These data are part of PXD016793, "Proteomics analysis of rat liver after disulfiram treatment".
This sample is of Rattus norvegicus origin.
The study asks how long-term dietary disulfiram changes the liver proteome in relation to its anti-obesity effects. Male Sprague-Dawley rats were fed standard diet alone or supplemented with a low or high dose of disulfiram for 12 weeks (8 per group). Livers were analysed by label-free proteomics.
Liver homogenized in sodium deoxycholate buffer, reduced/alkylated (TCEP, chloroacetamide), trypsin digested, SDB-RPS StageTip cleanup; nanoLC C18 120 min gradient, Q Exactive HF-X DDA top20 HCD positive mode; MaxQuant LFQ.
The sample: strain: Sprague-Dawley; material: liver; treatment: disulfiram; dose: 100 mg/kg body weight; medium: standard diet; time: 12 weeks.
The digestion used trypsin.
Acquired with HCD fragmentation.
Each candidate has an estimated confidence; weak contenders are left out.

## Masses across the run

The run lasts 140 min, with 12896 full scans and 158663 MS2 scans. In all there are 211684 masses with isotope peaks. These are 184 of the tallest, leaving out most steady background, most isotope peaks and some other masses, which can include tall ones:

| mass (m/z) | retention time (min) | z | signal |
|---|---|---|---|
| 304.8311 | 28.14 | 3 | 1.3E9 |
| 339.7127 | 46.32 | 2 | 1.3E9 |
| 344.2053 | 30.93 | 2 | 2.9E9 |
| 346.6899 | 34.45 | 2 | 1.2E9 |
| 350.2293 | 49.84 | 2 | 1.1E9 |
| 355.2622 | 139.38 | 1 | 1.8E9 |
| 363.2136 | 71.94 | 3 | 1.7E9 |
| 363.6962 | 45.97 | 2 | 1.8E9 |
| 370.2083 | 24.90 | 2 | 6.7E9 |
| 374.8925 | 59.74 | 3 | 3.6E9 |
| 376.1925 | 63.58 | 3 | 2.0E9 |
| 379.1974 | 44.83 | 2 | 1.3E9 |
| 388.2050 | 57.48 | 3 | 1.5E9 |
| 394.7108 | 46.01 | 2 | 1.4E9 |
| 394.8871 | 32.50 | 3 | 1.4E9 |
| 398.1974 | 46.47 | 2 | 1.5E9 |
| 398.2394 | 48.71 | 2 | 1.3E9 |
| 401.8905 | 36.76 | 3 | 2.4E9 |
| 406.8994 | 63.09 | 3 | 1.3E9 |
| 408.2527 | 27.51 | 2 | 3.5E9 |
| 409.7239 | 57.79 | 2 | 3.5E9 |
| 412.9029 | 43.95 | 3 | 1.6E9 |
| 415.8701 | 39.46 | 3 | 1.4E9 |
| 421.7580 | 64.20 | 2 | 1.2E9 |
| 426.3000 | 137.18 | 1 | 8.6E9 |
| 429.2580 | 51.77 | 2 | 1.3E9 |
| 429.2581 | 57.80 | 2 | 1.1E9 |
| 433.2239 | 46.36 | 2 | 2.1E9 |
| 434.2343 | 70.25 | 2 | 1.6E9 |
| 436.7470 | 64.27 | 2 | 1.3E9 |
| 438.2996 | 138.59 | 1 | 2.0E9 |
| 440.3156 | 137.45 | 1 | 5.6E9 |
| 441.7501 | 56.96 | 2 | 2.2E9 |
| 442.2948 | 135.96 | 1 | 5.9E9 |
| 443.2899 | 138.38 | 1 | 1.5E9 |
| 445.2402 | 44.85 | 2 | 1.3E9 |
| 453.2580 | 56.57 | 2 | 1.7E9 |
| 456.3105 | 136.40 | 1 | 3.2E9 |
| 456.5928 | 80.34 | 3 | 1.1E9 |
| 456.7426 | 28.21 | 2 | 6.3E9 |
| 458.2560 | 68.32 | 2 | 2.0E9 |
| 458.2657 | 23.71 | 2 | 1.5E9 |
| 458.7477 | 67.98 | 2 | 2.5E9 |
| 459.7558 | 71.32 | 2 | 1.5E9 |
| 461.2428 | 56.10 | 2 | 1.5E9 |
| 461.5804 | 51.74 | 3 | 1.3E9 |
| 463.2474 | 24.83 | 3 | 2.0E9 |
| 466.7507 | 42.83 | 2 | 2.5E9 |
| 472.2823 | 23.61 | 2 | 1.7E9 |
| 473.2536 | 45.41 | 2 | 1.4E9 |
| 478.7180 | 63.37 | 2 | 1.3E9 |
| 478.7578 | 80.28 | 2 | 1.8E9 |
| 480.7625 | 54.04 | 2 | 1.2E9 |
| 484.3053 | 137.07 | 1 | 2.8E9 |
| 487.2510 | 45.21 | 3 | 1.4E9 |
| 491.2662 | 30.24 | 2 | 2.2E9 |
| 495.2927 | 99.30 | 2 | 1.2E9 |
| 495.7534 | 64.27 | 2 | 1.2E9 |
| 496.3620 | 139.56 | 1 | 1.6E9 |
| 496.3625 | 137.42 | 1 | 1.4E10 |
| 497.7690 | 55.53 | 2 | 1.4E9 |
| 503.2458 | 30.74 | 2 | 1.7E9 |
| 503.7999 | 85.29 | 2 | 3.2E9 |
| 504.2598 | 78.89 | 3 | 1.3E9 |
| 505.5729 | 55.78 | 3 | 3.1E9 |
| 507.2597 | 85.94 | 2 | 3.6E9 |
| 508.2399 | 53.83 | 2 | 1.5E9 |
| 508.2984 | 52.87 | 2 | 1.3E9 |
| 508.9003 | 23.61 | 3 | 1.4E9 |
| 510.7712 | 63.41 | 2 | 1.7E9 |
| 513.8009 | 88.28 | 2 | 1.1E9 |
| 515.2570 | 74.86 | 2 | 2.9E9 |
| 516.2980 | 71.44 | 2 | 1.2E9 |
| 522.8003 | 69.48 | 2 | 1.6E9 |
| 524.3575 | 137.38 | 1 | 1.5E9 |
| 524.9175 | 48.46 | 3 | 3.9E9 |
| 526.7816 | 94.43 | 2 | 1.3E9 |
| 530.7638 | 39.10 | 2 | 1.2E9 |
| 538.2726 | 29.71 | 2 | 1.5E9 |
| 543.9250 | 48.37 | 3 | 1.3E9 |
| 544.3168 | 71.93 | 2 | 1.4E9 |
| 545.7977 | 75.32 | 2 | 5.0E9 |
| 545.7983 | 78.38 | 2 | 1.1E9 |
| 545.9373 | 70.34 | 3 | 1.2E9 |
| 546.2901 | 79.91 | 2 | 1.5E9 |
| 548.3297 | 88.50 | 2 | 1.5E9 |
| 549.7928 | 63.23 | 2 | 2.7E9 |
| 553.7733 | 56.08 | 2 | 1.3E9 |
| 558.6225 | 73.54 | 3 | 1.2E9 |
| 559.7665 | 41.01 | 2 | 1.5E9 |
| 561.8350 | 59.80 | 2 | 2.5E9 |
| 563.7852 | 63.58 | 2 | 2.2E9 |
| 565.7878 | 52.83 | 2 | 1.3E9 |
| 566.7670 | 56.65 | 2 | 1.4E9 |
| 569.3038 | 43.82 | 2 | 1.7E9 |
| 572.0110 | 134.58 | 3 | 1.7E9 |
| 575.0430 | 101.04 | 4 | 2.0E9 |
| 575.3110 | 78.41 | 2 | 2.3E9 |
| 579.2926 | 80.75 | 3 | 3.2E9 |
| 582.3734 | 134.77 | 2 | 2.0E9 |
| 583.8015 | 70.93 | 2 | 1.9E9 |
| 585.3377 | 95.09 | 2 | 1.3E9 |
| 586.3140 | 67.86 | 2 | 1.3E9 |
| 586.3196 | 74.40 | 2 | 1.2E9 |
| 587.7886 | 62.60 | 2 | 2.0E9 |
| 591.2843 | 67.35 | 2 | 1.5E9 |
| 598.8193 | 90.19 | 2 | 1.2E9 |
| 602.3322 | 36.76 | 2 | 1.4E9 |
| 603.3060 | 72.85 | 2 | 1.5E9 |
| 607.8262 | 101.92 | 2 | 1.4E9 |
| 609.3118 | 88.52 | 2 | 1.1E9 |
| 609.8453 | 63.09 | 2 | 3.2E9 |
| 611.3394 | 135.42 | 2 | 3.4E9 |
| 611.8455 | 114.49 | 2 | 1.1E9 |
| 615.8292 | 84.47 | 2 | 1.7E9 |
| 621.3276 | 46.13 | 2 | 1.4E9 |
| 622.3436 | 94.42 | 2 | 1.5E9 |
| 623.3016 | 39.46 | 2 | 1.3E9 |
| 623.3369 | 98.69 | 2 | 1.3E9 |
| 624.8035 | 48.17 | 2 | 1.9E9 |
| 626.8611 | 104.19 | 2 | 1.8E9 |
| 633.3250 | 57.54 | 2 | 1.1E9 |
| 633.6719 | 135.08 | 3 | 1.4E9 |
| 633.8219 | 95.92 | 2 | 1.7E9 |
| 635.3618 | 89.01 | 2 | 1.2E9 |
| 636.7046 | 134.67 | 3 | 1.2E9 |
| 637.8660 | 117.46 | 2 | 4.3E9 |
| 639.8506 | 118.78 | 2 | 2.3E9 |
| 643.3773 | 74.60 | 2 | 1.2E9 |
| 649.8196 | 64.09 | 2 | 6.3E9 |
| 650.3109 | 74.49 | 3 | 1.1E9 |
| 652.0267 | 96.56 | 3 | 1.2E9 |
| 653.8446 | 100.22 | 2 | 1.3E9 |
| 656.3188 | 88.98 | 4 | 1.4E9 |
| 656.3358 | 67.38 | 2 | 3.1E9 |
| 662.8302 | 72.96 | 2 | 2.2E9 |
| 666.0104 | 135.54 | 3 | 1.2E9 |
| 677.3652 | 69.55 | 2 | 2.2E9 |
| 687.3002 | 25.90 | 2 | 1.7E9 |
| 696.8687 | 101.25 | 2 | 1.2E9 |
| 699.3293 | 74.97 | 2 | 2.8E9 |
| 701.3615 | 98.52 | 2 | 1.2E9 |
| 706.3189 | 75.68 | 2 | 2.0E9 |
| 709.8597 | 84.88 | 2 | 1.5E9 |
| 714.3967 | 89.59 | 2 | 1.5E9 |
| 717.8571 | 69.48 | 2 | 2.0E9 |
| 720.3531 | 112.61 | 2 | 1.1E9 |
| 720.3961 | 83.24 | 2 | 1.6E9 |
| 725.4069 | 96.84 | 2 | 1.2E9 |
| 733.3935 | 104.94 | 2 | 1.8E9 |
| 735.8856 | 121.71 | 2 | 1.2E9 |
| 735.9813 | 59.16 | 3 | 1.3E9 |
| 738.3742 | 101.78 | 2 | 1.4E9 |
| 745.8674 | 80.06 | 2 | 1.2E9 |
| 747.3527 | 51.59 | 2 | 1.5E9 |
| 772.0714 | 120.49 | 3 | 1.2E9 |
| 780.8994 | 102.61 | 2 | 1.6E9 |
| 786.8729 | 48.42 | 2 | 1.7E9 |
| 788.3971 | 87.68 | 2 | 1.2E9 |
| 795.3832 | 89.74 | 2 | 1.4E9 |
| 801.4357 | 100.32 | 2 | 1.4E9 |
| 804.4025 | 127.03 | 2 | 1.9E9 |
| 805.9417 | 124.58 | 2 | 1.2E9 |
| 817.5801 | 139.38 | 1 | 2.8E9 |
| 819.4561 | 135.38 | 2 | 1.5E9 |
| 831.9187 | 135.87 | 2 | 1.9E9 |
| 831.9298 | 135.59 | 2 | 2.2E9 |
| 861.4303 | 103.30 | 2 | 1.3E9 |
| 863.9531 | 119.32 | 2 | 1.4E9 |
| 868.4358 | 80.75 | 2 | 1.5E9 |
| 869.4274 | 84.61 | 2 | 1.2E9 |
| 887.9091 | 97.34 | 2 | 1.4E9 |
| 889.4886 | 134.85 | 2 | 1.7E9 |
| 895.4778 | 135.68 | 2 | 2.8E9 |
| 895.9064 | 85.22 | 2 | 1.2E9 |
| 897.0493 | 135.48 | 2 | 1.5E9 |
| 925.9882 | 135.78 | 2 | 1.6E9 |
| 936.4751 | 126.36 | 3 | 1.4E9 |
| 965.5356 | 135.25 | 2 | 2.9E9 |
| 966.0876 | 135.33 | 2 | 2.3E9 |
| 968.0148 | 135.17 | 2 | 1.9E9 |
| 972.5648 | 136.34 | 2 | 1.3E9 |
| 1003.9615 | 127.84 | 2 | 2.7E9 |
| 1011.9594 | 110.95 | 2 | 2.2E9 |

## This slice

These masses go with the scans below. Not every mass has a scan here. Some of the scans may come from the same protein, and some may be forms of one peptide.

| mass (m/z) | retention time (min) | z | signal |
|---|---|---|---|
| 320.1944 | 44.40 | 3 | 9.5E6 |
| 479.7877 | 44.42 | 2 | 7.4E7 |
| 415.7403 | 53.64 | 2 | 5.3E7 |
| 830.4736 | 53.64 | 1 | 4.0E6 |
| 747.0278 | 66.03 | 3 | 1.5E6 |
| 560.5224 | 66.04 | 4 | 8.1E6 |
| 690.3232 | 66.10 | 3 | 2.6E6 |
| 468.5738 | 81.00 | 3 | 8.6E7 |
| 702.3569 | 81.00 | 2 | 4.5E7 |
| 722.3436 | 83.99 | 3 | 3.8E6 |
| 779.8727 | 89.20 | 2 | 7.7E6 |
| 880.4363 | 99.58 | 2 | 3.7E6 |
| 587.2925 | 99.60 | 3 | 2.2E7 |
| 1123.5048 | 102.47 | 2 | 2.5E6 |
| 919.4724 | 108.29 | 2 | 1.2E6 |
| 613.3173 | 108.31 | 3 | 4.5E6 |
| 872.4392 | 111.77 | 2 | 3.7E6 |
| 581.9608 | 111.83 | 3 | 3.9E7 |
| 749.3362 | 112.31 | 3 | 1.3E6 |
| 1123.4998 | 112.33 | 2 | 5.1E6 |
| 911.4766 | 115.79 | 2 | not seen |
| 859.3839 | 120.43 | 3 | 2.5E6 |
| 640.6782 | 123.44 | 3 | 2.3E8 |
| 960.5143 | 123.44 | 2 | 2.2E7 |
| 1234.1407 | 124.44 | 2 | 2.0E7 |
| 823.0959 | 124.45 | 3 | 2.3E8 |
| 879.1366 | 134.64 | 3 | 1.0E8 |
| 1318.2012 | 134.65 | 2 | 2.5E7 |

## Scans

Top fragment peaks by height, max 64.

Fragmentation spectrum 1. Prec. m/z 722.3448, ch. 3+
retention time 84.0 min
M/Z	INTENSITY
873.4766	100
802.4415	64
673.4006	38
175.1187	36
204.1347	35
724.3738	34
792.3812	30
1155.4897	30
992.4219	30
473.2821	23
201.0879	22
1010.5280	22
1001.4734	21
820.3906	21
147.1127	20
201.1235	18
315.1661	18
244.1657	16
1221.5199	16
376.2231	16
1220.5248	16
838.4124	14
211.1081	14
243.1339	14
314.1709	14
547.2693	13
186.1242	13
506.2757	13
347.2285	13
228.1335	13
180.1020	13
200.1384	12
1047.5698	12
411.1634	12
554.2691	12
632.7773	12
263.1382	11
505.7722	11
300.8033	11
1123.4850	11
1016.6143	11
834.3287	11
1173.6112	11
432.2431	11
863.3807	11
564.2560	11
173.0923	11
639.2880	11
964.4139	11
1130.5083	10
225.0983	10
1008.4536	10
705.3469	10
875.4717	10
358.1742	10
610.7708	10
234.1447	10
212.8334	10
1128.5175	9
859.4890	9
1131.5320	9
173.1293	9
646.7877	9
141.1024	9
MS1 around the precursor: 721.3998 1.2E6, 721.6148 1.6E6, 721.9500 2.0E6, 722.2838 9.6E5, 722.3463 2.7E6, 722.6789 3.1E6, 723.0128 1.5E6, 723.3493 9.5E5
Ion assignments: internal-AE-CO (173.09), internal-SI-CO (173.13), y1 (175.12), internal-NI-CO (200.14), internal-AE (201.09), internal-SI (201.12), b2 (211.11), internal-SH (225.10), internal-NI (228.13), b3 (358.17), internal-GSHE (411.16), y4 (473.28), y9²⁺ (505.77), y9²⁺ 13C (506.28), b5-H2O (564.26), b6 (639.29), y6 (673.40), y14²⁺ (792.38), y7 (802.44), b8 (863.38), y8 (873.48), b9 (992.42), y9 (1010.53), b10 (1155.49), y10 (1173.61)
Leading candidate: LN[Ammonia-loss]FSHGSHEYHAESIANIR (low, 60%); alternatively something else (low, 40%)

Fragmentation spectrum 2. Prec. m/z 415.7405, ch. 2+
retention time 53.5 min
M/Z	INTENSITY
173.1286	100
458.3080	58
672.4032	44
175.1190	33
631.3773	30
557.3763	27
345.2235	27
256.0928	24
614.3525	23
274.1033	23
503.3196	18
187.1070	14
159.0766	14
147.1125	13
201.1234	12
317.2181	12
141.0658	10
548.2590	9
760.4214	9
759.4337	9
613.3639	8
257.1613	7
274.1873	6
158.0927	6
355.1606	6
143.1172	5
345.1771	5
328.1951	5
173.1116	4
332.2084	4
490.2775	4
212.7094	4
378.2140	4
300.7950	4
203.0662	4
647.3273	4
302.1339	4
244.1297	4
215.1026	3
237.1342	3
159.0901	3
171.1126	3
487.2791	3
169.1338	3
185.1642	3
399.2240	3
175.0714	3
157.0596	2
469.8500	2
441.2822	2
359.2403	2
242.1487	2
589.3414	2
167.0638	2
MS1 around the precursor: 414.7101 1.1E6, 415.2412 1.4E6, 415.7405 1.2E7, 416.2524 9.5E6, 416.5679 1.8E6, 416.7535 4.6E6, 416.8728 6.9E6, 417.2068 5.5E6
Ion assignments: b2-H2O (141.07), internal-AV-CO (143.12), y1-NH3 (158.09), b2 (159.08), internal-AV (171.11), internal-SD-CO (175.07), y1 (175.12), internal-DV-CO (187.11), internal-SD (203.07), internal-DV (215.10), b3-H2O (256.09), y2-NH3 (257.16), b3 (274.10), y2 (274.19), internal-SDV (302.13), y3-NH3 (328.20), y3 (345.22), b4-H2O (355.16), internal-DVLA (399.22), y4-NH3 (441.28), y4 (458.31), y5 (557.38), y6 (672.40), y7 (759.43)
Leading candidate: ASDVLAVR (very high, 99%)

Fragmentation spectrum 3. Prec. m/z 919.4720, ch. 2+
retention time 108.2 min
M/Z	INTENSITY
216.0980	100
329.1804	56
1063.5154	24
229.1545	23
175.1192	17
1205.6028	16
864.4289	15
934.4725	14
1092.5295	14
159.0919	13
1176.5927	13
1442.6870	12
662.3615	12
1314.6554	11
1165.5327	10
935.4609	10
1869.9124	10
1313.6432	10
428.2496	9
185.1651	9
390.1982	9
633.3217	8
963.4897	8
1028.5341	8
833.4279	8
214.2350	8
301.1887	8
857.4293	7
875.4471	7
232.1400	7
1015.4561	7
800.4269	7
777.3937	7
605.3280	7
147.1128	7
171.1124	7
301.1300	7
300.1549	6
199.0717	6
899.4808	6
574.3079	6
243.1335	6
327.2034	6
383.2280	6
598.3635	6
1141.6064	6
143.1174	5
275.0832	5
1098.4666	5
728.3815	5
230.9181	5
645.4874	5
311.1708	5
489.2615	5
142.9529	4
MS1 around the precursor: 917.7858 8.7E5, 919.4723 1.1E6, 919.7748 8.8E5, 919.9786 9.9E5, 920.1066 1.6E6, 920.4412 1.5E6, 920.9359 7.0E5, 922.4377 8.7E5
Ion assignments: y1 (175.12), y6-CH4SO (598.36), a5 (605.33), b5 (633.32), y6 (662.36), y7 (777.39), y8-CH4SO (800.43), b7-H2O (857.43), y8 (864.43), b7 (875.45), y9 (963.49), y10-CH4SO (1028.53), y10 (1092.53), b10 (1176.59), y11 (1205.60)
Leading candidate: KFDEILEVSDGIM[Oxidation]VAR (high, 90%)

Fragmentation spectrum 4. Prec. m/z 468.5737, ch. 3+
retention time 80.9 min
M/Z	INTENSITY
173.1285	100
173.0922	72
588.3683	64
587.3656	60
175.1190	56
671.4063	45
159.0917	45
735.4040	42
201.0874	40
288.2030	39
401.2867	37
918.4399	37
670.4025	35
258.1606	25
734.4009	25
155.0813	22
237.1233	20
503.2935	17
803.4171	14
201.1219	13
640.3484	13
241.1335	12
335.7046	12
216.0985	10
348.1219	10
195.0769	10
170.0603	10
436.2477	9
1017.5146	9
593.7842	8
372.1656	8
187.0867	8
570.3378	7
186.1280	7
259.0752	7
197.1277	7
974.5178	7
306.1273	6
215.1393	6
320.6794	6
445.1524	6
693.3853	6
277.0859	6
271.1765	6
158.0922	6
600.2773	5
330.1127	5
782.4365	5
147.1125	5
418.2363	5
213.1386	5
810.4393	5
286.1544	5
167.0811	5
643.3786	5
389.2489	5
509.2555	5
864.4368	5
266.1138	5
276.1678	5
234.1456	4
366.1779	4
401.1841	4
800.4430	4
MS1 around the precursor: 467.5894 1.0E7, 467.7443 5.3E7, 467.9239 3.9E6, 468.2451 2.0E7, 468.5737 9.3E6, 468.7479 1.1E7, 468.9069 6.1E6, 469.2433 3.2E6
Ion assignments: y1-NH3 (158.09), immonium W (159.09), a2 (173.13), y1 (175.12), b2 (201.12), y2-H2O (258.16), y2 (276.17), y5²⁺ (320.68), y3 (389.25), internal-WVD (401.18), y4 (503.29), y8²⁺ (509.26), y9-NH3²⁺ (593.78), y5 (640.35), y6 (803.42), y7 (918.44), y8 (1017.51)
Leading candidate: TVWVDYHNITR (very high, 99%)
Likely co-fragmented peptide: AEM[Oxidation]WLIR (2+), giving b2 (201.09), y2 (288.20), b3 (348.12), y3 (401.29), y4 (587.37), y5 (734.40)

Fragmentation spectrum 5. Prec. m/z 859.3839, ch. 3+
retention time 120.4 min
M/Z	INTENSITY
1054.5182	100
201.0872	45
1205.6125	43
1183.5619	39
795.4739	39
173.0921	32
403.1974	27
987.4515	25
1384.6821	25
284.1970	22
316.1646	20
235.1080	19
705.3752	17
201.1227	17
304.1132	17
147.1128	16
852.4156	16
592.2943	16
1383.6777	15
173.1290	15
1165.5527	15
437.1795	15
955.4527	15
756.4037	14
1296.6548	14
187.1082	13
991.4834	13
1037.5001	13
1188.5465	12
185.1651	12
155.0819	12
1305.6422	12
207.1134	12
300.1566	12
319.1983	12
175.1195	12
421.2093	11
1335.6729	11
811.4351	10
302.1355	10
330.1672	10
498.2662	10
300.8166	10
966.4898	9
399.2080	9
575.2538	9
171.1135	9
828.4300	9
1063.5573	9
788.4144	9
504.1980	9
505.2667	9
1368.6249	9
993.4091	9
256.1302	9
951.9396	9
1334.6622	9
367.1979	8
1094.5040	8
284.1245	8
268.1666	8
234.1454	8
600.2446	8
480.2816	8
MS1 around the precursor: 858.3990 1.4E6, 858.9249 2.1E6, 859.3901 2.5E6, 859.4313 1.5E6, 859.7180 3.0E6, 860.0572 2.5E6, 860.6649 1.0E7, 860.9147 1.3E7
Ion assignments: y1 (147.11), a2 (173.09), b2 (201.09), y2-NH3 (201.12), b3-H2O (284.12), internal-AVL (284.20), b3 (302.14), internal-TSD (304.11), y3 (319.20), internal-AVLD[Cation:Na] (421.21), b5 (504.20), y5 (505.27), y6 (592.29), y7 (705.38), y8-CH4SO (788.41), y8 (852.42), y18²⁺ (951.94), y19-CH4SO²⁺ (955.45), y19²⁺ (987.45), b11-NH3 (1054.52), y21²⁺ (1094.50), y23²⁺ (1188.55), y13 (1368.62)
Leading candidate: AETSDVANAVLDGADC[Carbamidomethyl]IM[Oxidation]LSGETAK with a sodium ion in place of a proton (+21.982 Da) (unlocalised) (high, 90%)

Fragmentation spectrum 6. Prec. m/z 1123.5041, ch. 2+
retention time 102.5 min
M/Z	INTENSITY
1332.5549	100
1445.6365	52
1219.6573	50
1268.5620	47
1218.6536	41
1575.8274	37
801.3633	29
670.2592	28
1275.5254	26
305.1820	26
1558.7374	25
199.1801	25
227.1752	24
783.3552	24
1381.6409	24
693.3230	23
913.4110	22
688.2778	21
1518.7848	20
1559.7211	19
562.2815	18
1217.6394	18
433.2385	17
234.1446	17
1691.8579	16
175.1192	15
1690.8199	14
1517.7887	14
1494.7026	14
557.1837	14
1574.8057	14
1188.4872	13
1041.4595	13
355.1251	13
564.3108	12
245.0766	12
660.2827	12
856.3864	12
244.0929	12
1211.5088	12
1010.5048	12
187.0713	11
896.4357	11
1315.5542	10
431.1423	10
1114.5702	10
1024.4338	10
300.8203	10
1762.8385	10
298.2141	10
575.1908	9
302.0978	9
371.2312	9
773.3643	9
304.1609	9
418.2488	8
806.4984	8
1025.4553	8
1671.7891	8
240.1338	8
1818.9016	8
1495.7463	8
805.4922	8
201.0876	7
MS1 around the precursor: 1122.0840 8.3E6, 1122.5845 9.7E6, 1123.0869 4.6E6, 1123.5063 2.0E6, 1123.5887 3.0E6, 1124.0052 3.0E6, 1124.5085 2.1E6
Ion assignments: internal-EG (187.07), internal-LL-CO (199.18), internal-LL (227.18), y2 (234.14), internal-GEG (244.09), b2 (245.08), b3 (302.10), y3 (305.18), internal-GSLL (371.23), b4 (431.14), y4 (433.24), b6-H2O (557.18), y5 (562.28), b6 (575.19), a7 (660.28), b7-H2O (670.26), b7 (688.28), y6 (693.32), a8 (773.36), b8-H2O (783.36), b8 (801.36), y7 (856.39), b9-H2O (896.44), y8 (913.41), y9-NH3 (1024.43), y9 (1041.46), y10 (1188.49), y12-CH4SO (1268.56), y11 (1275.53), y12 (1332.55), y13-CH4SO (1381.64), y13 (1445.64), y14 (1558.74), y15 (1671.79)
Leading candidate: DEGEGSLLLGSM[Oxidation]QGYMEQASK (very high, 99%)

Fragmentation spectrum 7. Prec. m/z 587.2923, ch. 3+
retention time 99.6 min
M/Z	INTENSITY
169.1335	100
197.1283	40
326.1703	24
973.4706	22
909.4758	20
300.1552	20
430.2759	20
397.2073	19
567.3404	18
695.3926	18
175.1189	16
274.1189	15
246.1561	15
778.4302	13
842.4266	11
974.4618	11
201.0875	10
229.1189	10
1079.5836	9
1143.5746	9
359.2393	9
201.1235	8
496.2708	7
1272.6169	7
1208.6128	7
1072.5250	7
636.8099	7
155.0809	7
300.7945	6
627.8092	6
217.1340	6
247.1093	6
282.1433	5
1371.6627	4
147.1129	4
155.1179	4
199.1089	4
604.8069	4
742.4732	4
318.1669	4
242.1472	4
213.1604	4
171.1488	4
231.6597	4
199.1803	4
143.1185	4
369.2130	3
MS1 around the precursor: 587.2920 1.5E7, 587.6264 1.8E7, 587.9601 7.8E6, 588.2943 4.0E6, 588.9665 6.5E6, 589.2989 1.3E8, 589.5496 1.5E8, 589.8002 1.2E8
Ion assignments: y1 (175.12), y2 (246.16), b3-H2O (274.12), internal-VEA-H2O (282.14), internal-VEA (300.16), internal-PVE (326.17), y3 (359.24), internal-PVEA (397.21), y4 (430.28), y5 (567.34), y11-H2O²⁺ (627.81), y11²⁺ (636.81), y6 (695.39), y7-CH4SO (778.43), y7 (842.43), y8-CH4SO (909.48), y8 (973.47), y9 (1072.53), y10 (1143.57), y11-CH4SO (1208.61), y11 (1272.62)
Leading candidate: GSFPVEAVMM[Oxidation]QHAIAR (high, 95%)

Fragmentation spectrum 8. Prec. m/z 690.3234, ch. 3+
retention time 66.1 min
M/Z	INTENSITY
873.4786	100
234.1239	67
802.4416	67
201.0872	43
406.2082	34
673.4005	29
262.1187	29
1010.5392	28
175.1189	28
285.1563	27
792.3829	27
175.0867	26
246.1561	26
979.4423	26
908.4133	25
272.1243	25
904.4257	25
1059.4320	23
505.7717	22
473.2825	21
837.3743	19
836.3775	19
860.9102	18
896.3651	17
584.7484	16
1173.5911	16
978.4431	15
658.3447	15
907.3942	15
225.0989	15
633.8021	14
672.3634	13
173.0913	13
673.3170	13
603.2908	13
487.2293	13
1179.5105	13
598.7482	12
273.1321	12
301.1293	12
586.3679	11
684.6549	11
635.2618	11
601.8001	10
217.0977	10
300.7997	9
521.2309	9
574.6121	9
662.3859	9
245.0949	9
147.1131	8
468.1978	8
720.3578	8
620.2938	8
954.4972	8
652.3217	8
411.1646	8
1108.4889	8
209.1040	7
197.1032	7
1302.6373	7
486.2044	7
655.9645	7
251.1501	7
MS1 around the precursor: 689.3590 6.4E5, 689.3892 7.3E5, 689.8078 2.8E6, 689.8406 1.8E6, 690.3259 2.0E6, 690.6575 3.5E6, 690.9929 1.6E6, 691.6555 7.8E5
Ion assignments: internal-AE-CO (173.09), y1 (175.12), internal-SH-CO (197.10), internal-AE (201.09), internal-HA (209.10), internal-SH (225.10), a2 (234.12), b2-NH3 (245.09), b2 (262.12), internal-YH-CO (273.13), internal-YH (301.13), internal-GSHE (411.16), b4-H2O (468.20), y4 (473.28), b4 (486.20), y9²⁺ (505.77), y5 (586.37), b10²⁺ (598.75), y16³⁺ (603.29), y6 (673.40), precursor-NH3³⁺ (684.65), y12²⁺ (720.36), y14²⁺ (792.38), y7 (802.44), y15²⁺ (860.91), y8 (873.48), b8 (896.37), y16²⁺ (904.43), y9 (1010.54), b9 (1059.43), y10 (1173.59), y11 (1302.64)
Leading candidate: NFSHGSHEYHAESIANIR (very high, 99%)

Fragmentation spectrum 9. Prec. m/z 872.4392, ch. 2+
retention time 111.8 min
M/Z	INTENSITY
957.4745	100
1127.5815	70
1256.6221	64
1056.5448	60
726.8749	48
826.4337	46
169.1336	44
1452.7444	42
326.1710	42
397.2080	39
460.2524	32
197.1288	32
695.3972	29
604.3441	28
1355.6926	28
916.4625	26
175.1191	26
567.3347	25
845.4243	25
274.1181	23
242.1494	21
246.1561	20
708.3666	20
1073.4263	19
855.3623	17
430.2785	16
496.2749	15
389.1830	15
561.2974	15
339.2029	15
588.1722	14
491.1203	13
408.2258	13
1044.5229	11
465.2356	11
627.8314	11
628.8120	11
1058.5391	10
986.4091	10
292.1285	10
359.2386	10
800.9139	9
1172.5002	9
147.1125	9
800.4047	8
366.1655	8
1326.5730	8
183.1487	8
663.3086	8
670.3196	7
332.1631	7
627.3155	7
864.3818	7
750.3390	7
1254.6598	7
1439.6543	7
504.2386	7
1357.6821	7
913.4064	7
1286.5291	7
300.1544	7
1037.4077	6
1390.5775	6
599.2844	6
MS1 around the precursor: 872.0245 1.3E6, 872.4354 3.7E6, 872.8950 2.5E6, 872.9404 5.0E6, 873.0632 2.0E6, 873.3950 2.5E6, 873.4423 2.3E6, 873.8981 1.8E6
Against scan 7, the neutral mass is about 15.99 Da lighter. Recurring here: scan 7's y1, y2, y3, y4, y5 and y6. Shifted by that mass: scan 7's y7 to 826.43, y8 to 957.47, y9 to 1056.54, y10 to 1127.58, y11 to 1256.62.
Ion assignments: internal-PV-CO (169.13), y1 (175.12), internal-PV (197.13), y2 (246.16), b3-H2O (274.12), b3 (292.13), internal-VEA (300.15), internal-PVE (326.17), internal-SFP (332.16), y3 (359.24), b4 (389.18), internal-PVEA (397.21), y4 (430.28), internal-PVEAV (496.27), y5 (567.33), b6-H2O (599.28), internal-PVEAVM (627.32), y11²⁺ (628.81), b7-H2O (670.32), y6 (695.40), y13²⁺ (726.87), y14²⁺ (800.40), y7 (826.43), y8 (957.47), y9 (1056.54), y10 (1127.58), y11 (1256.62), y12 (1355.69), y13 (1452.74)
Leading candidate: GSFPVEAVMMQHAIAR (very high, 99%)

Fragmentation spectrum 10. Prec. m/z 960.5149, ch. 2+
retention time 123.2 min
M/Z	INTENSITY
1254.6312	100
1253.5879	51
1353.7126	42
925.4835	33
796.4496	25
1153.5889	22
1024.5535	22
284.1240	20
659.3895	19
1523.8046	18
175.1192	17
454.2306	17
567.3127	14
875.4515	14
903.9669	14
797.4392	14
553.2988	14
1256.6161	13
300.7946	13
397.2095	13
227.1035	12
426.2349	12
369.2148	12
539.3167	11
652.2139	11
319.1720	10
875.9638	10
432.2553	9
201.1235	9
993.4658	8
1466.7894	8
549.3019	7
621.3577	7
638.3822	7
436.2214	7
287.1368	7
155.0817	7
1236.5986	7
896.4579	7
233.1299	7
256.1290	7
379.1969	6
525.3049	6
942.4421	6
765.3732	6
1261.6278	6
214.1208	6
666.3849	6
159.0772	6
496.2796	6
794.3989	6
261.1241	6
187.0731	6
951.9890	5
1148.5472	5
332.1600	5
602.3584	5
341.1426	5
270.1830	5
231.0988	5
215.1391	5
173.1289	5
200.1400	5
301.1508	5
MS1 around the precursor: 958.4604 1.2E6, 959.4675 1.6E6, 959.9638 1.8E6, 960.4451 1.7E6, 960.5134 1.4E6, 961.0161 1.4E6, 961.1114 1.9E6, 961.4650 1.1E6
Ion assignments: internal-GP (155.08), internal-EG-CO (159.08), internal-VT-CO (173.13), y1 (175.12), internal-EG (187.07), internal-VT (201.12), internal-PE (227.10), internal-TE (231.10), internal-GLV (270.18), internal-GPE (284.12), y3 (319.17), internal-GPEG (341.14), a4 (369.21), b4-H2O (379.20), b4 (397.21), a5 (426.23), y4 (432.26), b5-H2O (436.22), b5 (454.23), internal-PEGLV (496.28), a6 (539.32), b6-H2O (549.30), b6 (567.31), y6 (602.36), a7 (638.38), y7 (659.39), b7 (666.38), y8 (796.45), y17²⁺ (875.45), b9 (896.46), y18²⁺ (903.97), y9 (925.48), precursor-NH3²⁺ (951.99), y10 (1024.55), y11 (1153.59), y12 (1254.63), b12 (1261.63), y13 (1353.71), y14 (1466.79), y15 (1523.80)
Leading candidate: IGPEGLVTEVEHGGILGSR (very high, 99%)

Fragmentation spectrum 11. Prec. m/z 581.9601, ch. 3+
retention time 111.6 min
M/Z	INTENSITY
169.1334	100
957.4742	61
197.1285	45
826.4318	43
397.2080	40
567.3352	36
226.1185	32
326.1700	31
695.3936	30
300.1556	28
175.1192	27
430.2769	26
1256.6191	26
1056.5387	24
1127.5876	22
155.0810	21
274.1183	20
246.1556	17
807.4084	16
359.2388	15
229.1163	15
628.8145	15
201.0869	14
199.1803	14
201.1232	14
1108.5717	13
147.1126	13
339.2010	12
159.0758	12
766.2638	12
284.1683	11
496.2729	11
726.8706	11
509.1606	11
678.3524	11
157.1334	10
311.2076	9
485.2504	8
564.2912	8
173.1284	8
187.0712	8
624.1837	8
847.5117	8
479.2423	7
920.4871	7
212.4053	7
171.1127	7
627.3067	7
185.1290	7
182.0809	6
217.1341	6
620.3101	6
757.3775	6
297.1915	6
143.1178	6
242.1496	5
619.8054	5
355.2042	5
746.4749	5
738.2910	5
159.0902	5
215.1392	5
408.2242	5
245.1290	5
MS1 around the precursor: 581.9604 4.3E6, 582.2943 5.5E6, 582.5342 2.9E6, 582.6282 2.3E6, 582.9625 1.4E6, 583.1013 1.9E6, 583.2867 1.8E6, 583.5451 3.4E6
Same neutral mass as scan 9, at another charge and at about the same time. Recurring here: scan 9's y6, y7, y8, y9, y10, y11, y11²⁺ and y13²⁺.
Ion assignments: internal-AV-CO (143.12), internal-AI-CO (157.13), internal-PV-CO (169.13), internal-AV (171.11), y1 (175.12), internal-AI (185.13), internal-PV (197.13), internal-EA (201.09), internal-VE-CO (201.12), internal-FP-CO (217.13), internal-VE (229.12), internal-FP (245.13), y2 (246.16), b3-H2O (274.12), y5²⁺ (284.17), internal-VEA (300.16), internal-PVE (326.17), y3 (359.24), internal-PVEA (397.21), y4 (430.28), y8²⁺ (479.24), internal-PVEAV (496.27), y10²⁺ (564.29), y5 (567.34), y11-H2O²⁺ (619.81), y11-NH3²⁺ (620.31), y11²⁺ (628.81), y12²⁺ (678.35), y6 (695.39), y13²⁺ (726.87), y7 (826.43), y8 (957.47), y9 (1056.54), y10 (1127.59), y11 (1256.62)
Leading candidate: GSFPVEAVMMQHAIAR (very high, 99%)

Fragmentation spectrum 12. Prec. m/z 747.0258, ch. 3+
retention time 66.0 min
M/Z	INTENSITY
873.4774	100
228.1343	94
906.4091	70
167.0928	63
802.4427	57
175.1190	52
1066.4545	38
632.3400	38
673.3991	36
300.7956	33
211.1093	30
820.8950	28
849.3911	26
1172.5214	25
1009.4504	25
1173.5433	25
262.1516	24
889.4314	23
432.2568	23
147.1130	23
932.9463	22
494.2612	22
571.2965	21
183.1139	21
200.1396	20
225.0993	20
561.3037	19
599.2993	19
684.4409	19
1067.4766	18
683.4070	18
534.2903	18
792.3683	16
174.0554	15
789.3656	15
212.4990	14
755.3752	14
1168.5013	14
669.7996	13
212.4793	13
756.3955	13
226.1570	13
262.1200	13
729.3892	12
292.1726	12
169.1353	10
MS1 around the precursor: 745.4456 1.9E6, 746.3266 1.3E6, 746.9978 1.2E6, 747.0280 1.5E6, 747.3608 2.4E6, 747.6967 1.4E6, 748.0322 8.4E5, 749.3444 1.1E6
Relative to scan 8, this peptide measures about 170.11 Da heavier. Shared peaks include scan 8's y1, y6, y7 and y8.
Ion assignments: y1 (175.12), a2 (200.14), b2-NH3 (211.11), internal-SH (225.10), b2 (228.13), internal-NF (262.12), y9²⁺ (534.29), a5 (571.30), b5 (599.30), y6 (673.40), y13²⁺ (792.37), y7 (802.44), y14²⁺ (820.90), y8 (873.48), y15²⁺ (889.43), y16²⁺ (932.95), b9 (1009.45), b10 (1172.52)
Leading candidate: LNFSHGSHEYH[Carbamidomethyl]AESIANIR (high, 90%)

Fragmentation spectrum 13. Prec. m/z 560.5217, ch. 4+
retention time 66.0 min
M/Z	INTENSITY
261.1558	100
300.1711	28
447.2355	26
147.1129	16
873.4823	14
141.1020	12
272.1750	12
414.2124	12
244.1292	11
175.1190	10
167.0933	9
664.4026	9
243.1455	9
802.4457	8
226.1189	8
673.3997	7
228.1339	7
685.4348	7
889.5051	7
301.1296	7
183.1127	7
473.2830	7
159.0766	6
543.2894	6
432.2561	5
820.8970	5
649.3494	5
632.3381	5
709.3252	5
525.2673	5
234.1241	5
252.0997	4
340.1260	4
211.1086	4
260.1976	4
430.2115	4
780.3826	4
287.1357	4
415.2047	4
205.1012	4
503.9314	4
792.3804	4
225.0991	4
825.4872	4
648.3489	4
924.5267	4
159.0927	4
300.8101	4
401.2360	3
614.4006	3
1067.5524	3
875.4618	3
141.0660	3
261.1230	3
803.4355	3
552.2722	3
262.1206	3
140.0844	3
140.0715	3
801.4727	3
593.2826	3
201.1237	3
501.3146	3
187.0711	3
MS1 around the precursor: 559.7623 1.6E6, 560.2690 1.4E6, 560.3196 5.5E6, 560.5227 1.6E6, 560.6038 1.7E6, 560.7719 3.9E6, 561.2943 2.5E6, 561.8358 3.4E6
Same neutral mass as scan 12, at another charge and at about the same time. Recurring here: scan 12's b2, y1, y6, y7, y8, y13²⁺ and y14²⁺.
Ion assignments: y1 (175.12), b2-NH3 (211.11), b2 (228.13), y4 (473.28), y15³⁺ (593.28), y6 (673.40), y18³⁺ (709.33), y13²⁺ (792.38), y7 (802.45), y14²⁺ (820.90), y8 (873.48), y9 (1067.55)
Leading candidate: LNFSHGSHEYH[Carbamidomethyl]AESIANIR (low, 60%); alternatively LNFSHGSH[Carbamidomethyl]EYHAESIANIR (very low, 20%); alternatively something else (very low, 20%)

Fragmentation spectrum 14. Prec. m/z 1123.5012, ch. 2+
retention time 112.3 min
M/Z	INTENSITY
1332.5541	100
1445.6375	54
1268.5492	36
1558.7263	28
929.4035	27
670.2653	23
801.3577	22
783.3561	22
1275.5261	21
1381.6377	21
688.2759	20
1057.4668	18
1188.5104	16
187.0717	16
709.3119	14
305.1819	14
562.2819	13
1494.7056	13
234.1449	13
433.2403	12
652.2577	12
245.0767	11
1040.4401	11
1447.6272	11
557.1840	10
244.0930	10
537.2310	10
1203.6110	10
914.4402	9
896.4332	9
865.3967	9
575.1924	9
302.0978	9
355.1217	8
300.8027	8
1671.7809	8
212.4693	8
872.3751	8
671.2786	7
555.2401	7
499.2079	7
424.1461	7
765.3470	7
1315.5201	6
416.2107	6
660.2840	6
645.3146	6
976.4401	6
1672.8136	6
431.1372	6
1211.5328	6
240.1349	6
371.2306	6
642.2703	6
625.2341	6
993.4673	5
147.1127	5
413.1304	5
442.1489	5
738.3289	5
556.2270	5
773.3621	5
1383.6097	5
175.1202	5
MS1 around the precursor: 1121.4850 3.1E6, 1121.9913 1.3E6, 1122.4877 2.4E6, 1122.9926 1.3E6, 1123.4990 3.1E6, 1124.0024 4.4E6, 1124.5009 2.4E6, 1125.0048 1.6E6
Same precursor as scan 6, but 10 min later. A modification may sit on another residue here, which would move the fragments between the two sites. The peaks in common include that scan's y3, y4, y5, y10, y11, y12, y13 and y14.
Ion assignments: y1 (147.11), internal-EG (187.07), y2 (234.14), internal-GEG (244.09), b2 (245.08), b3 (302.10), y3 (305.18), internal-GSLL (371.23), b4-H2O (413.13), y4-NH3 (416.21), b4 (431.14), y4 (433.24), b6-H2O (557.18), y5 (562.28), b6 (575.19), y6-CH4SO (645.31), a7 (660.28), b7-H2O (670.27), b7 (688.28), y6 (709.31), a8 (773.36), b8-H2O (783.36), b8 (801.36), y7 (872.38), b9-H2O (896.43), b9 (914.44), y8 (929.40), y9-CH4SO (993.47), y9-NH3 (1040.44), y9 (1057.47), y10 (1188.51), y11-CH4SO (1211.53), y12-CH4SO (1268.55), y11 (1275.53), y12-NH3 (1315.52), y12 (1332.55), y13-CH4SO (1381.64), y13 (1445.64), y14 (1558.73)
Leading candidate: DEGEGSLLLGSMQGYM[Oxidation]EQASK (very high, 99%)

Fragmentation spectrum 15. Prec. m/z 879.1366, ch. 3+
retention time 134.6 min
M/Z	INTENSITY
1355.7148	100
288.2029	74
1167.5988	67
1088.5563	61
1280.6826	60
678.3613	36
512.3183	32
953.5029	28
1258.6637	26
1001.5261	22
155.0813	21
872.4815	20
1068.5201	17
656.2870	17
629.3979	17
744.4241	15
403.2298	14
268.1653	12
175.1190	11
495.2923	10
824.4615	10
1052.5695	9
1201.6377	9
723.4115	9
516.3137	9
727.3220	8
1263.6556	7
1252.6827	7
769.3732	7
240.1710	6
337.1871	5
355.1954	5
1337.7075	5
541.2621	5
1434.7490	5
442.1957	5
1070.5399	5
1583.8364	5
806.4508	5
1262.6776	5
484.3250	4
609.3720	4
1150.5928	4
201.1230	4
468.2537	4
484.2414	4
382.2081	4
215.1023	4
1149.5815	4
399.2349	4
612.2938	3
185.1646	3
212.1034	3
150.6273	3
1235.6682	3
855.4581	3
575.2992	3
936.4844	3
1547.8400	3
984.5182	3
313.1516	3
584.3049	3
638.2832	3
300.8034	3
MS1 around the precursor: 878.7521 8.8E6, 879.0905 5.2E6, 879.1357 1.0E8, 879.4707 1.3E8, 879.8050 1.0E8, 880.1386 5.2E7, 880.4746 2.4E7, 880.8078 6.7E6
Ion assignments: internal-PG (155.08), y1 (175.12), internal-LS (201.12), internal-PN (212.10), internal-VD (215.10), b3-NH3 (268.17), y2 (288.20), internal-PNT (313.15), internal-PGLS (355.20), b4-NH3 (382.21), b4 (399.23), y3 (403.23), internal-PNTE (442.20), b9-H2O²⁺ (468.25), internal-PGLSE (484.24), a5 (484.33), b5-NH3 (495.29), b5 (512.32), y4 (516.31), internal-PNTEV (541.26), b11-H2O²⁺ (575.30), b11²⁺ (584.30), b6 (609.37), internal-PGLSEQ (612.29), y5 (629.40), internal-PNTEVD (656.29), y12²⁺ (678.36), b7 (723.41), y6 (744.42), b8-H2O (806.45), b8 (824.46), y7-NH3 (855.46), y7 (872.48), b9-NH3 (936.48), b9 (953.50), y8 (1001.53), b10 (1052.57), y9-H2O (1070.54), y9 (1088.56), b11-H2O (1149.58), b11-H2O 13C (1150.59), b11 (1167.60), y10 (1201.64), a12 (1252.68), y11 (1258.66), b12-H2O (1262.68), b12-NH3 (1263.66), b12 (1280.68), y12-H2O (1337.71), y12 (1355.71), b14 (1434.75), b15 (1547.84), y14 (1583.84)
Leading candidate: KGVNLPNTEVDLPGLSEQDLLDLR (very high, 99%)

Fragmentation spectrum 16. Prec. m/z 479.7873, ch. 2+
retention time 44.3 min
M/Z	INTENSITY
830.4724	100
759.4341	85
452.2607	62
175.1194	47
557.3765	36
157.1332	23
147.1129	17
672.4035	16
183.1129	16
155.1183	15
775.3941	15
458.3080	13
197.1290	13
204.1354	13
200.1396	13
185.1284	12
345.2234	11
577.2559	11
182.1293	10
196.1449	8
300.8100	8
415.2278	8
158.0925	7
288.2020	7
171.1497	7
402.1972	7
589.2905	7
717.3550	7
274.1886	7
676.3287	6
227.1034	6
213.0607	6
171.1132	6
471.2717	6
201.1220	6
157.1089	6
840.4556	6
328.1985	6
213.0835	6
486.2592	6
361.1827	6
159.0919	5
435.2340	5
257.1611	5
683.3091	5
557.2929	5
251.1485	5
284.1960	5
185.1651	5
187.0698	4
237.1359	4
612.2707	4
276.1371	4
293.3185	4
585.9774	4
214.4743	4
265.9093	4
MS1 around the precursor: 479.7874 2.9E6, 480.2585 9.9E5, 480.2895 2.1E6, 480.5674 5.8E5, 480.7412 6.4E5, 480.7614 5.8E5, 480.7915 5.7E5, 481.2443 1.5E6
Against scan 2, this peptide measures about 128.09 Da heavier. Recurring here: that scan's y1, y2, y3, y4, y5, y6 and y7. Moved by the same mass: that scan's b3 to 402.20 (b4 here).
Ion assignments: y1-H2O (157.11), y1-NH3 (158.09), internal-AV (171.11), y1 (175.12), b2-H2O (182.13), b2-NH3 (183.11), b2 (200.14), y2-NH3 (257.16), y2 (274.19), y3-NH3 (328.20), y3 (345.22), b4 (402.20), y4 (458.31), precursor-NH3²⁺ (471.27), y5 (557.38), y6 (672.40), y7 (759.43), y8 (830.47)
Leading candidate: KASDVLAVR (very high, 99%)
Likely co-fragmented peptide: AIVVTDGER (2+), giving b2 (185.13), b3 (284.20), y3 (361.18), y5 (577.26), y6 (676.33), y7 (775.39)

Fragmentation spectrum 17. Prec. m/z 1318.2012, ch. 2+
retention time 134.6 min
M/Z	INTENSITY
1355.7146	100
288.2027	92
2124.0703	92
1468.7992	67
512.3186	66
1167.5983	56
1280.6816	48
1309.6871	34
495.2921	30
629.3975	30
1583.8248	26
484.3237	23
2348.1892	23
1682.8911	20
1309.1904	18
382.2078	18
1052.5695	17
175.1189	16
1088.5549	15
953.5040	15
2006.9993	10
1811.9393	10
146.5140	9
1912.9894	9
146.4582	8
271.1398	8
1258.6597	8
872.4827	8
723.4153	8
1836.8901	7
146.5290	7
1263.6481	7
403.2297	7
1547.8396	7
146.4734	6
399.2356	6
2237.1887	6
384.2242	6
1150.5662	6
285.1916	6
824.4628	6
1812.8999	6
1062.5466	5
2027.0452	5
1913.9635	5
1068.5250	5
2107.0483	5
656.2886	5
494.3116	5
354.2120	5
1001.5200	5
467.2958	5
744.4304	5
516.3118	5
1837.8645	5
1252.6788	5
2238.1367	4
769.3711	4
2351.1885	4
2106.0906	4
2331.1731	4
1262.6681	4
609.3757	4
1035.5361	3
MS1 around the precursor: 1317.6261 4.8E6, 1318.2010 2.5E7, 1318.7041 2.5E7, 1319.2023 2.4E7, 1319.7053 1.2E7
Same neutral mass as scan 15, at another charge and at about the same time. The peaks in common include that scan's y5, y6, y7, y8, y9, y11, y12 and y14.
Ion assignments: y1 (175.12), internal-GVN (271.14), b3 (285.19), y2 (288.20), b4-NH3 (382.21), internal-GVNL (384.22), b4 (399.24), y3 (403.23), a5 (484.32), b5-H2O (494.31), b5-NH3 (495.29), b5 (512.32), y4 (516.31), b6 (609.38), y5 (629.40), internal-PNTEVD (656.29), b7 (723.42), y6 (744.43), b8 (824.46), y7 (872.48), b9 (953.50), y8 (1001.52), b10-NH3 (1035.54), b10 (1052.57), y19²⁺ (1062.55), y9 (1088.55), b11-NH3 (1150.57), b11 (1167.60), y11 (1258.66), b12-H2O (1262.67), b12-NH3 (1263.65), b12 (1280.68), precursor-H2O²⁺ (1309.19), precursor-NH3²⁺ (1309.69), y12 (1355.71), y13 (1468.80), b15 (1547.84), y14 (1583.82), y15 (1682.89), y16 (1811.94), y17 (1912.99), b19 (2007.00), y18 (2027.05), y19-H2O (2106.09), y19-NH3 (2107.05), y19 (2124.07), b22-NH3 (2331.17), b22 (2348.19), y21 (2351.19)
Leading candidate: KGVNLPNTEVDLPGLSEQDLLDLR (very high, 99%)

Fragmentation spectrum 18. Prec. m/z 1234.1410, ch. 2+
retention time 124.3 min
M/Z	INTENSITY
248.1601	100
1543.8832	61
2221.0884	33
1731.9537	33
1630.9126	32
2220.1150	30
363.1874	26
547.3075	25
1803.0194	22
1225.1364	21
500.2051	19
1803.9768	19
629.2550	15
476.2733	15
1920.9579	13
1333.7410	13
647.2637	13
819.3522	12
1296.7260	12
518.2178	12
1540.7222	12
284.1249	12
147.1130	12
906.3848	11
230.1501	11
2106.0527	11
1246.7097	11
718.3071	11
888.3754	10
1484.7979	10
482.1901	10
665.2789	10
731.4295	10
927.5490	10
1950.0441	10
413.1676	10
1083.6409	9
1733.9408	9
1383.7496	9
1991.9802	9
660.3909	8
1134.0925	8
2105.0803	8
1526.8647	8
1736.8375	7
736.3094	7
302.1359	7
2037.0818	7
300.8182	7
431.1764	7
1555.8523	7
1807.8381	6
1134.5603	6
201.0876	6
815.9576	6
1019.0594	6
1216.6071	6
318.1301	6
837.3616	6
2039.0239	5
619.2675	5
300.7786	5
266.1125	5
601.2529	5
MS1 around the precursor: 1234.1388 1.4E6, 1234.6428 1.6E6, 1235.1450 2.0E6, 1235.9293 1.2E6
Ion assignments: y1 (147.11), b2 (201.09), y2-H2O (230.15), y2 (248.16), b3-H2O (284.12), b3 (302.14), internal-TES (318.13), y3 (363.19), b4-H2O (413.17), b4 (431.18), y4 (476.27), b5-H2O (500.21), b5 (518.22), y5 (547.31), b6-H2O (647.26), y6 (660.39), b6 (665.28), b7-H2O (718.31), y7 (731.43), b7 (736.31), y15²⁺ (815.96), b8-H2O (819.35), b8 (837.36), b9-H2O (906.38), y9 (927.55), y19²⁺ (1019.06), y10 (1083.64), y21²⁺ (1134.09), precursor-H2O²⁺ (1225.14), y11 (1246.71), y12 (1333.74), y14-NH3 (1526.86), b14 (1540.72), y14 (1543.88), y15 (1630.91), y16 (1731.95), b16 (1736.84), y17 (1803.02), b18 (1920.96), y18 (1950.04), b19 (1991.98), y19 (2037.08), b20 (2105.08), b21 (2220.12)
Leading candidate: EATESFATSPLSYRPVAIALDTK (very high, 99%)

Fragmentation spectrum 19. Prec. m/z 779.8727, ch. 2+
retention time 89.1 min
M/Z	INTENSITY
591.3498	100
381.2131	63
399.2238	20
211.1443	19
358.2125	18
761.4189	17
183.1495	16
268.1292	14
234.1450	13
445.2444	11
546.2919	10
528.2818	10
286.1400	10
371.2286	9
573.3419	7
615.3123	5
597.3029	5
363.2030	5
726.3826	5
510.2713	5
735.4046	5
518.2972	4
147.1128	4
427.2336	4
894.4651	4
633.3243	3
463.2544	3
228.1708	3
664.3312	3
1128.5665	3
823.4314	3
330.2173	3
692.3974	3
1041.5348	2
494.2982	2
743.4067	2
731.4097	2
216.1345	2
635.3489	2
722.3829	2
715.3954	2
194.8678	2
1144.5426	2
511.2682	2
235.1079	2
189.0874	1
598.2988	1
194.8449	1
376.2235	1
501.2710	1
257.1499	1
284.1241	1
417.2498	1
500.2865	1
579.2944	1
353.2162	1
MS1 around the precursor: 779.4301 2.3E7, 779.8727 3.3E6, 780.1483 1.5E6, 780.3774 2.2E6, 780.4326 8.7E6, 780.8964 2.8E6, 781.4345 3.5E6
Compared with scan 18, this peptide measures about 908.54 Da lighter. Moved by the same mass: scan 18's y14 to 635.35 (y5 here), y15 to 722.38 (y6 here), y16 to 823.43 (y7 here), y17 to 894.47 (y8 here), y19 to 1128.57 (y10 here).
Ion assignments: b3-H2O (284.12), y5 (635.35), y6 (722.38), y7 (823.43), y8 (894.47), y9 (1041.53), y10 (1128.57)
Leading candidate: EATESFATSPLSYR (high, 90%)

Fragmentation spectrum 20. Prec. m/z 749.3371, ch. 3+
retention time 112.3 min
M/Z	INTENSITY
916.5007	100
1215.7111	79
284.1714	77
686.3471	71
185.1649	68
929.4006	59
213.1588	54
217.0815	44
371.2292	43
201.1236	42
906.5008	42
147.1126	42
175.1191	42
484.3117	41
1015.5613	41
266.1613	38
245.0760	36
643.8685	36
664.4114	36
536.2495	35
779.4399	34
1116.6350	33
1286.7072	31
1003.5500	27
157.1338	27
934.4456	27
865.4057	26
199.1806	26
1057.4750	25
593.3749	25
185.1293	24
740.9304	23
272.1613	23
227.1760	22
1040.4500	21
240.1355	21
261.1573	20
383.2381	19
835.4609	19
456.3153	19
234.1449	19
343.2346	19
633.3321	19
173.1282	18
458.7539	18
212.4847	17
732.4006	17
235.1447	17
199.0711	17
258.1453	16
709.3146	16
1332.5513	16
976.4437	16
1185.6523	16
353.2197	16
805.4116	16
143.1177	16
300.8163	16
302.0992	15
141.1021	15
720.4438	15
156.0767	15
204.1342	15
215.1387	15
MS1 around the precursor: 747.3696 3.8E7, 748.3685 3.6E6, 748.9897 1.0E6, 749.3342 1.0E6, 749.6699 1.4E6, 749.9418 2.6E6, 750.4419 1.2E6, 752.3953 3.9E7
Same neutral mass as scan 14, at another charge and at about the same time. The peaks in common include that scan's b2, b3, y1, y2, y6, y8 and y12.
Ion assignments: y1 (147.11), a2 (217.08), y2 (234.14), b2 (245.08), b3 (302.10), y6 (709.31), y8-CH4SO (865.41), y8 (929.40), y12 (1332.55)
Leading candidate: DEGEGSLLLGSMQGYM[Oxidation]EQASK (high, 90%)

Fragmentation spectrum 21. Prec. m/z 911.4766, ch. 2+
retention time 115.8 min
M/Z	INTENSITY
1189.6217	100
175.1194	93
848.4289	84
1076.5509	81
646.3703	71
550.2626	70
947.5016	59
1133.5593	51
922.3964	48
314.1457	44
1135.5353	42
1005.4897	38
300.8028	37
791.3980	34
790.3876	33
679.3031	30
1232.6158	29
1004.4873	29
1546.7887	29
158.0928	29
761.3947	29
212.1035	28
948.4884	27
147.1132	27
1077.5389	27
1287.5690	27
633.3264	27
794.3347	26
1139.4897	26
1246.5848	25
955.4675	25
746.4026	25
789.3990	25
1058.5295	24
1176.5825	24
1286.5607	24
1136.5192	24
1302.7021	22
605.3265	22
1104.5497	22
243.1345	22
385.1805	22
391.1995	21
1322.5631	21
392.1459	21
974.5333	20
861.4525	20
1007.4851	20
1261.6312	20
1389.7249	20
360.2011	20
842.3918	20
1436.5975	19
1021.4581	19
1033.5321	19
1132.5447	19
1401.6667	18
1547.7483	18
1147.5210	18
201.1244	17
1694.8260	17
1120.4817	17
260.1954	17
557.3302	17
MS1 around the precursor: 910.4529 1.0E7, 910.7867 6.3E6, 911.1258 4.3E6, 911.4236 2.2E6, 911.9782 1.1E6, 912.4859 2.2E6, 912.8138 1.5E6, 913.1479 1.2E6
Against scan 3, the neutral mass is about 15.99 Da lighter. Recurring here: that scan's b5, b10 and y1. Moved by the same mass: that scan's y6 to 646.37, y7 to 761.39, y8 to 848.43, y9 to 947.50, y10 to 1076.55.
Ion assignments: y1-NH3 (158.09), y1 (175.12), b3 (391.20), internal-FDE (392.15), b5 (633.33), y6 (646.37), b6 (746.40), y7 (761.39), y8 (848.43), y9 (947.50), b8 (974.53), y10-H2O (1058.53), y10 (1076.55), b10 (1176.58), y11 (1189.62), y12 (1302.70), y14 (1546.79)
Leading candidate: KFDEILEVSDGIMVAR (very high, 99%)

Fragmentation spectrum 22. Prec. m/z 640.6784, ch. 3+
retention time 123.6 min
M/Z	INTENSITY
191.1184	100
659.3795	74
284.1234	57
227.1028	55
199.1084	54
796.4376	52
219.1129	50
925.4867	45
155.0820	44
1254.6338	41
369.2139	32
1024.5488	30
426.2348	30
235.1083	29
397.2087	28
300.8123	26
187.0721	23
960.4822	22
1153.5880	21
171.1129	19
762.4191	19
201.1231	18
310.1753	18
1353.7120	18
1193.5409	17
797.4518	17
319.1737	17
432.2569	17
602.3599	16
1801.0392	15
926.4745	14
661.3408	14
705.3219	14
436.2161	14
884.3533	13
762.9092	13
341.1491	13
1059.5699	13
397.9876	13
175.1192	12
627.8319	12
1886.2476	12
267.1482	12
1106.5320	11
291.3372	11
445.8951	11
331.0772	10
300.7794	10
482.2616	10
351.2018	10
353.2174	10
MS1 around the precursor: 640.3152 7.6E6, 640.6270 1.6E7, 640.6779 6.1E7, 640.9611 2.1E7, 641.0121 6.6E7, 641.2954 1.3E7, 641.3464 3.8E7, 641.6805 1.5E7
The same neutral mass as scan 10, in a different charge state and at about the same time. The peaks in common include that scan's y6, y7, y8, y9, y10, y11, y12 and y13.
Ion assignments: b2 (171.11), y1 (175.12), internal-GPE (284.12), y3 (319.17), a4 (369.21), b4 (397.21), y4 (432.26), b5-H2O (436.22), y6 (602.36), y12²⁺ (627.83), y7 (659.38), y15²⁺ (762.42), y8 (796.44), y9 (925.49), y10 (1024.55), y11 (1153.59), y12 (1254.63), y13 (1353.71)
Leading candidate: IGPEGLVTEVEHGGILGSR (very high, 99%)

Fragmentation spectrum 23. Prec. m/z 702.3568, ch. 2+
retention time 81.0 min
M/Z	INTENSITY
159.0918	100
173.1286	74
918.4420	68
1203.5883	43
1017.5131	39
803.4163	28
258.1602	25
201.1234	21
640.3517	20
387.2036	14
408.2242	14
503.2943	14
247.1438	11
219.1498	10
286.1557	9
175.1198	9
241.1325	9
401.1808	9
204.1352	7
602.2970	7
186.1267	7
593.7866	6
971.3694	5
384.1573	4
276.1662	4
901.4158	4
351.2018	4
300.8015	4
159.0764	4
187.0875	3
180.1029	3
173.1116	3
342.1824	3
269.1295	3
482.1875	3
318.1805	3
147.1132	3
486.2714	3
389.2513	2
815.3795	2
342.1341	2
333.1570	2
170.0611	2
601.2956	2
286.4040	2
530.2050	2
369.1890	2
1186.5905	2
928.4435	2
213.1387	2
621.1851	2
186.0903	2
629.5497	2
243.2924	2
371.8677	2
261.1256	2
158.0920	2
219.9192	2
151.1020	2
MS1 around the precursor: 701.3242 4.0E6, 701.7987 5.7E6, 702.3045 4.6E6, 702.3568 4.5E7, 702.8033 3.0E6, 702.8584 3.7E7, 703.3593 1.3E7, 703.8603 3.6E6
The same neutral mass as scan 4, in a different charge state and at about the same time. The peaks in common include that scan's y1, y2, y3, y4, y5, y6, y7 and y8.
Ion assignments: y1-NH3 (158.09), immonium W (159.09), a2 (173.13), y1 (175.12), b2 (201.12), internal-VW-CO (258.16), y2 (276.17), internal-VW (286.16), b3-H2O (369.19), b3 (387.20), y3 (389.25), internal-WVD (401.18), b4 (486.27), y4 (503.29), y9-NH3²⁺ (593.79), b5 (601.30), y9²⁺ (602.30), y5 (640.35), y6 (803.42), b7 (901.42), y7 (918.44), y8 (1017.51), y9 (1203.59)
Leading candidate: TVWVDYHNITR (very high, 99%)

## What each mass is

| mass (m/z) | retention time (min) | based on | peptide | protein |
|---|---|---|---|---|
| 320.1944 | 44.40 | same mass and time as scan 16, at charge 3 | KASDVLAVR | Pklr |
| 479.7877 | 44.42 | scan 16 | KASDVLAVR | Pklr |
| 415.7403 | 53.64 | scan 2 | ASDVLAVR | Pklr |
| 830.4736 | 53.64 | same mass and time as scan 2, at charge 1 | ASDVLAVR | Pklr |
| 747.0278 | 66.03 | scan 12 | LNFSHGSHEYH[Carbamidomethyl]AESIANIR | Pklr |
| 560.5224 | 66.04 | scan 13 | LNFSHGSHEYH[Carbamidomethyl]AESIANIR (uncertain) | Pklr, if the peptide is right |
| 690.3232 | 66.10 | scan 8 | NFSHGSHEYHAESIANIR | Pklr |
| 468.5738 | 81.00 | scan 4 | TVWVDYHNITR | Pklr |
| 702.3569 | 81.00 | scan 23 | TVWVDYHNITR | Pklr |
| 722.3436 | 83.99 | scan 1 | LN[Ammonia-loss]FSHGSHEYHAESIANIR (uncertain) | Pklr, if the peptide is right |
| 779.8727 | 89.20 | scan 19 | EATESFATSPLSYR | Pklr |
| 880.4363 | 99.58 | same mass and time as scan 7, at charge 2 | GSFPVEAVMM[Oxidation]QHAIAR | Pklr |
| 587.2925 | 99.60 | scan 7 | GSFPVEAVMM[Oxidation]QHAIAR | Pklr |
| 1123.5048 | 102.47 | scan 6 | DEGEGSLLLGSM[Oxidation]QGYMEQASK | Apoc3 |
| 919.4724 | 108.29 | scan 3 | KFDEILEVSDGIM[Oxidation]VAR | Pklr |
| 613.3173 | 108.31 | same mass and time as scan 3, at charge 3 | KFDEILEVSDGIM[Oxidation]VAR | Pklr |
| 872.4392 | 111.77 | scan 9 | GSFPVEAVMMQHAIAR | Pklr |
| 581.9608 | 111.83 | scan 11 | GSFPVEAVMMQHAIAR | Pklr |
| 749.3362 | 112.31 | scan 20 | DEGEGSLLLGSMQGYM[Oxidation]EQASK | Apoc3 |
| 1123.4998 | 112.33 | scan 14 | DEGEGSLLLGSMQGYM[Oxidation]EQASK | Apoc3 |
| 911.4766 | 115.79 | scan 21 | KFDEILEVSDGIMVAR | Pklr |
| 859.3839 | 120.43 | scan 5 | AETSDVANAVLDGADC[Carbamidomethyl]IM[Oxidation]LSGETAK + a sodium ion in place of a proton (+21.982 Da) (site open) | Pklr |
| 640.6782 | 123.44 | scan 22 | IGPEGLVTEVEHGGILGSR | Pklr |
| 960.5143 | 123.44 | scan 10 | IGPEGLVTEVEHGGILGSR | Pklr |
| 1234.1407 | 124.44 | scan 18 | EATESFATSPLSYRPVAIALDTK | Pklr |
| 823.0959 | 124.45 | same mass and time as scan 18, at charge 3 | EATESFATSPLSYRPVAIALDTK | Pklr |
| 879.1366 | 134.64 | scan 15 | KGVNLPNTEVDLPGLSEQDLLDLR | Pklr |
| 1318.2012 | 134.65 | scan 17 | KGVNLPNTEVDLPGLSEQDLLDLR | Pklr |

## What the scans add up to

- Scans 2, 3, 4, 5, 7, 8, 9, 10, 11, 12, 15, 16, 17, 18, 19, 21, 22 and 23: 12 peptides of Pyruvate kinase PKLR (Pklr, P12928). These scans cover residues 117-158, 199-209, 231-273, 290-298, 322-337 and 386-426 of its 574 residues. Scans 1 and 13 may belong here too.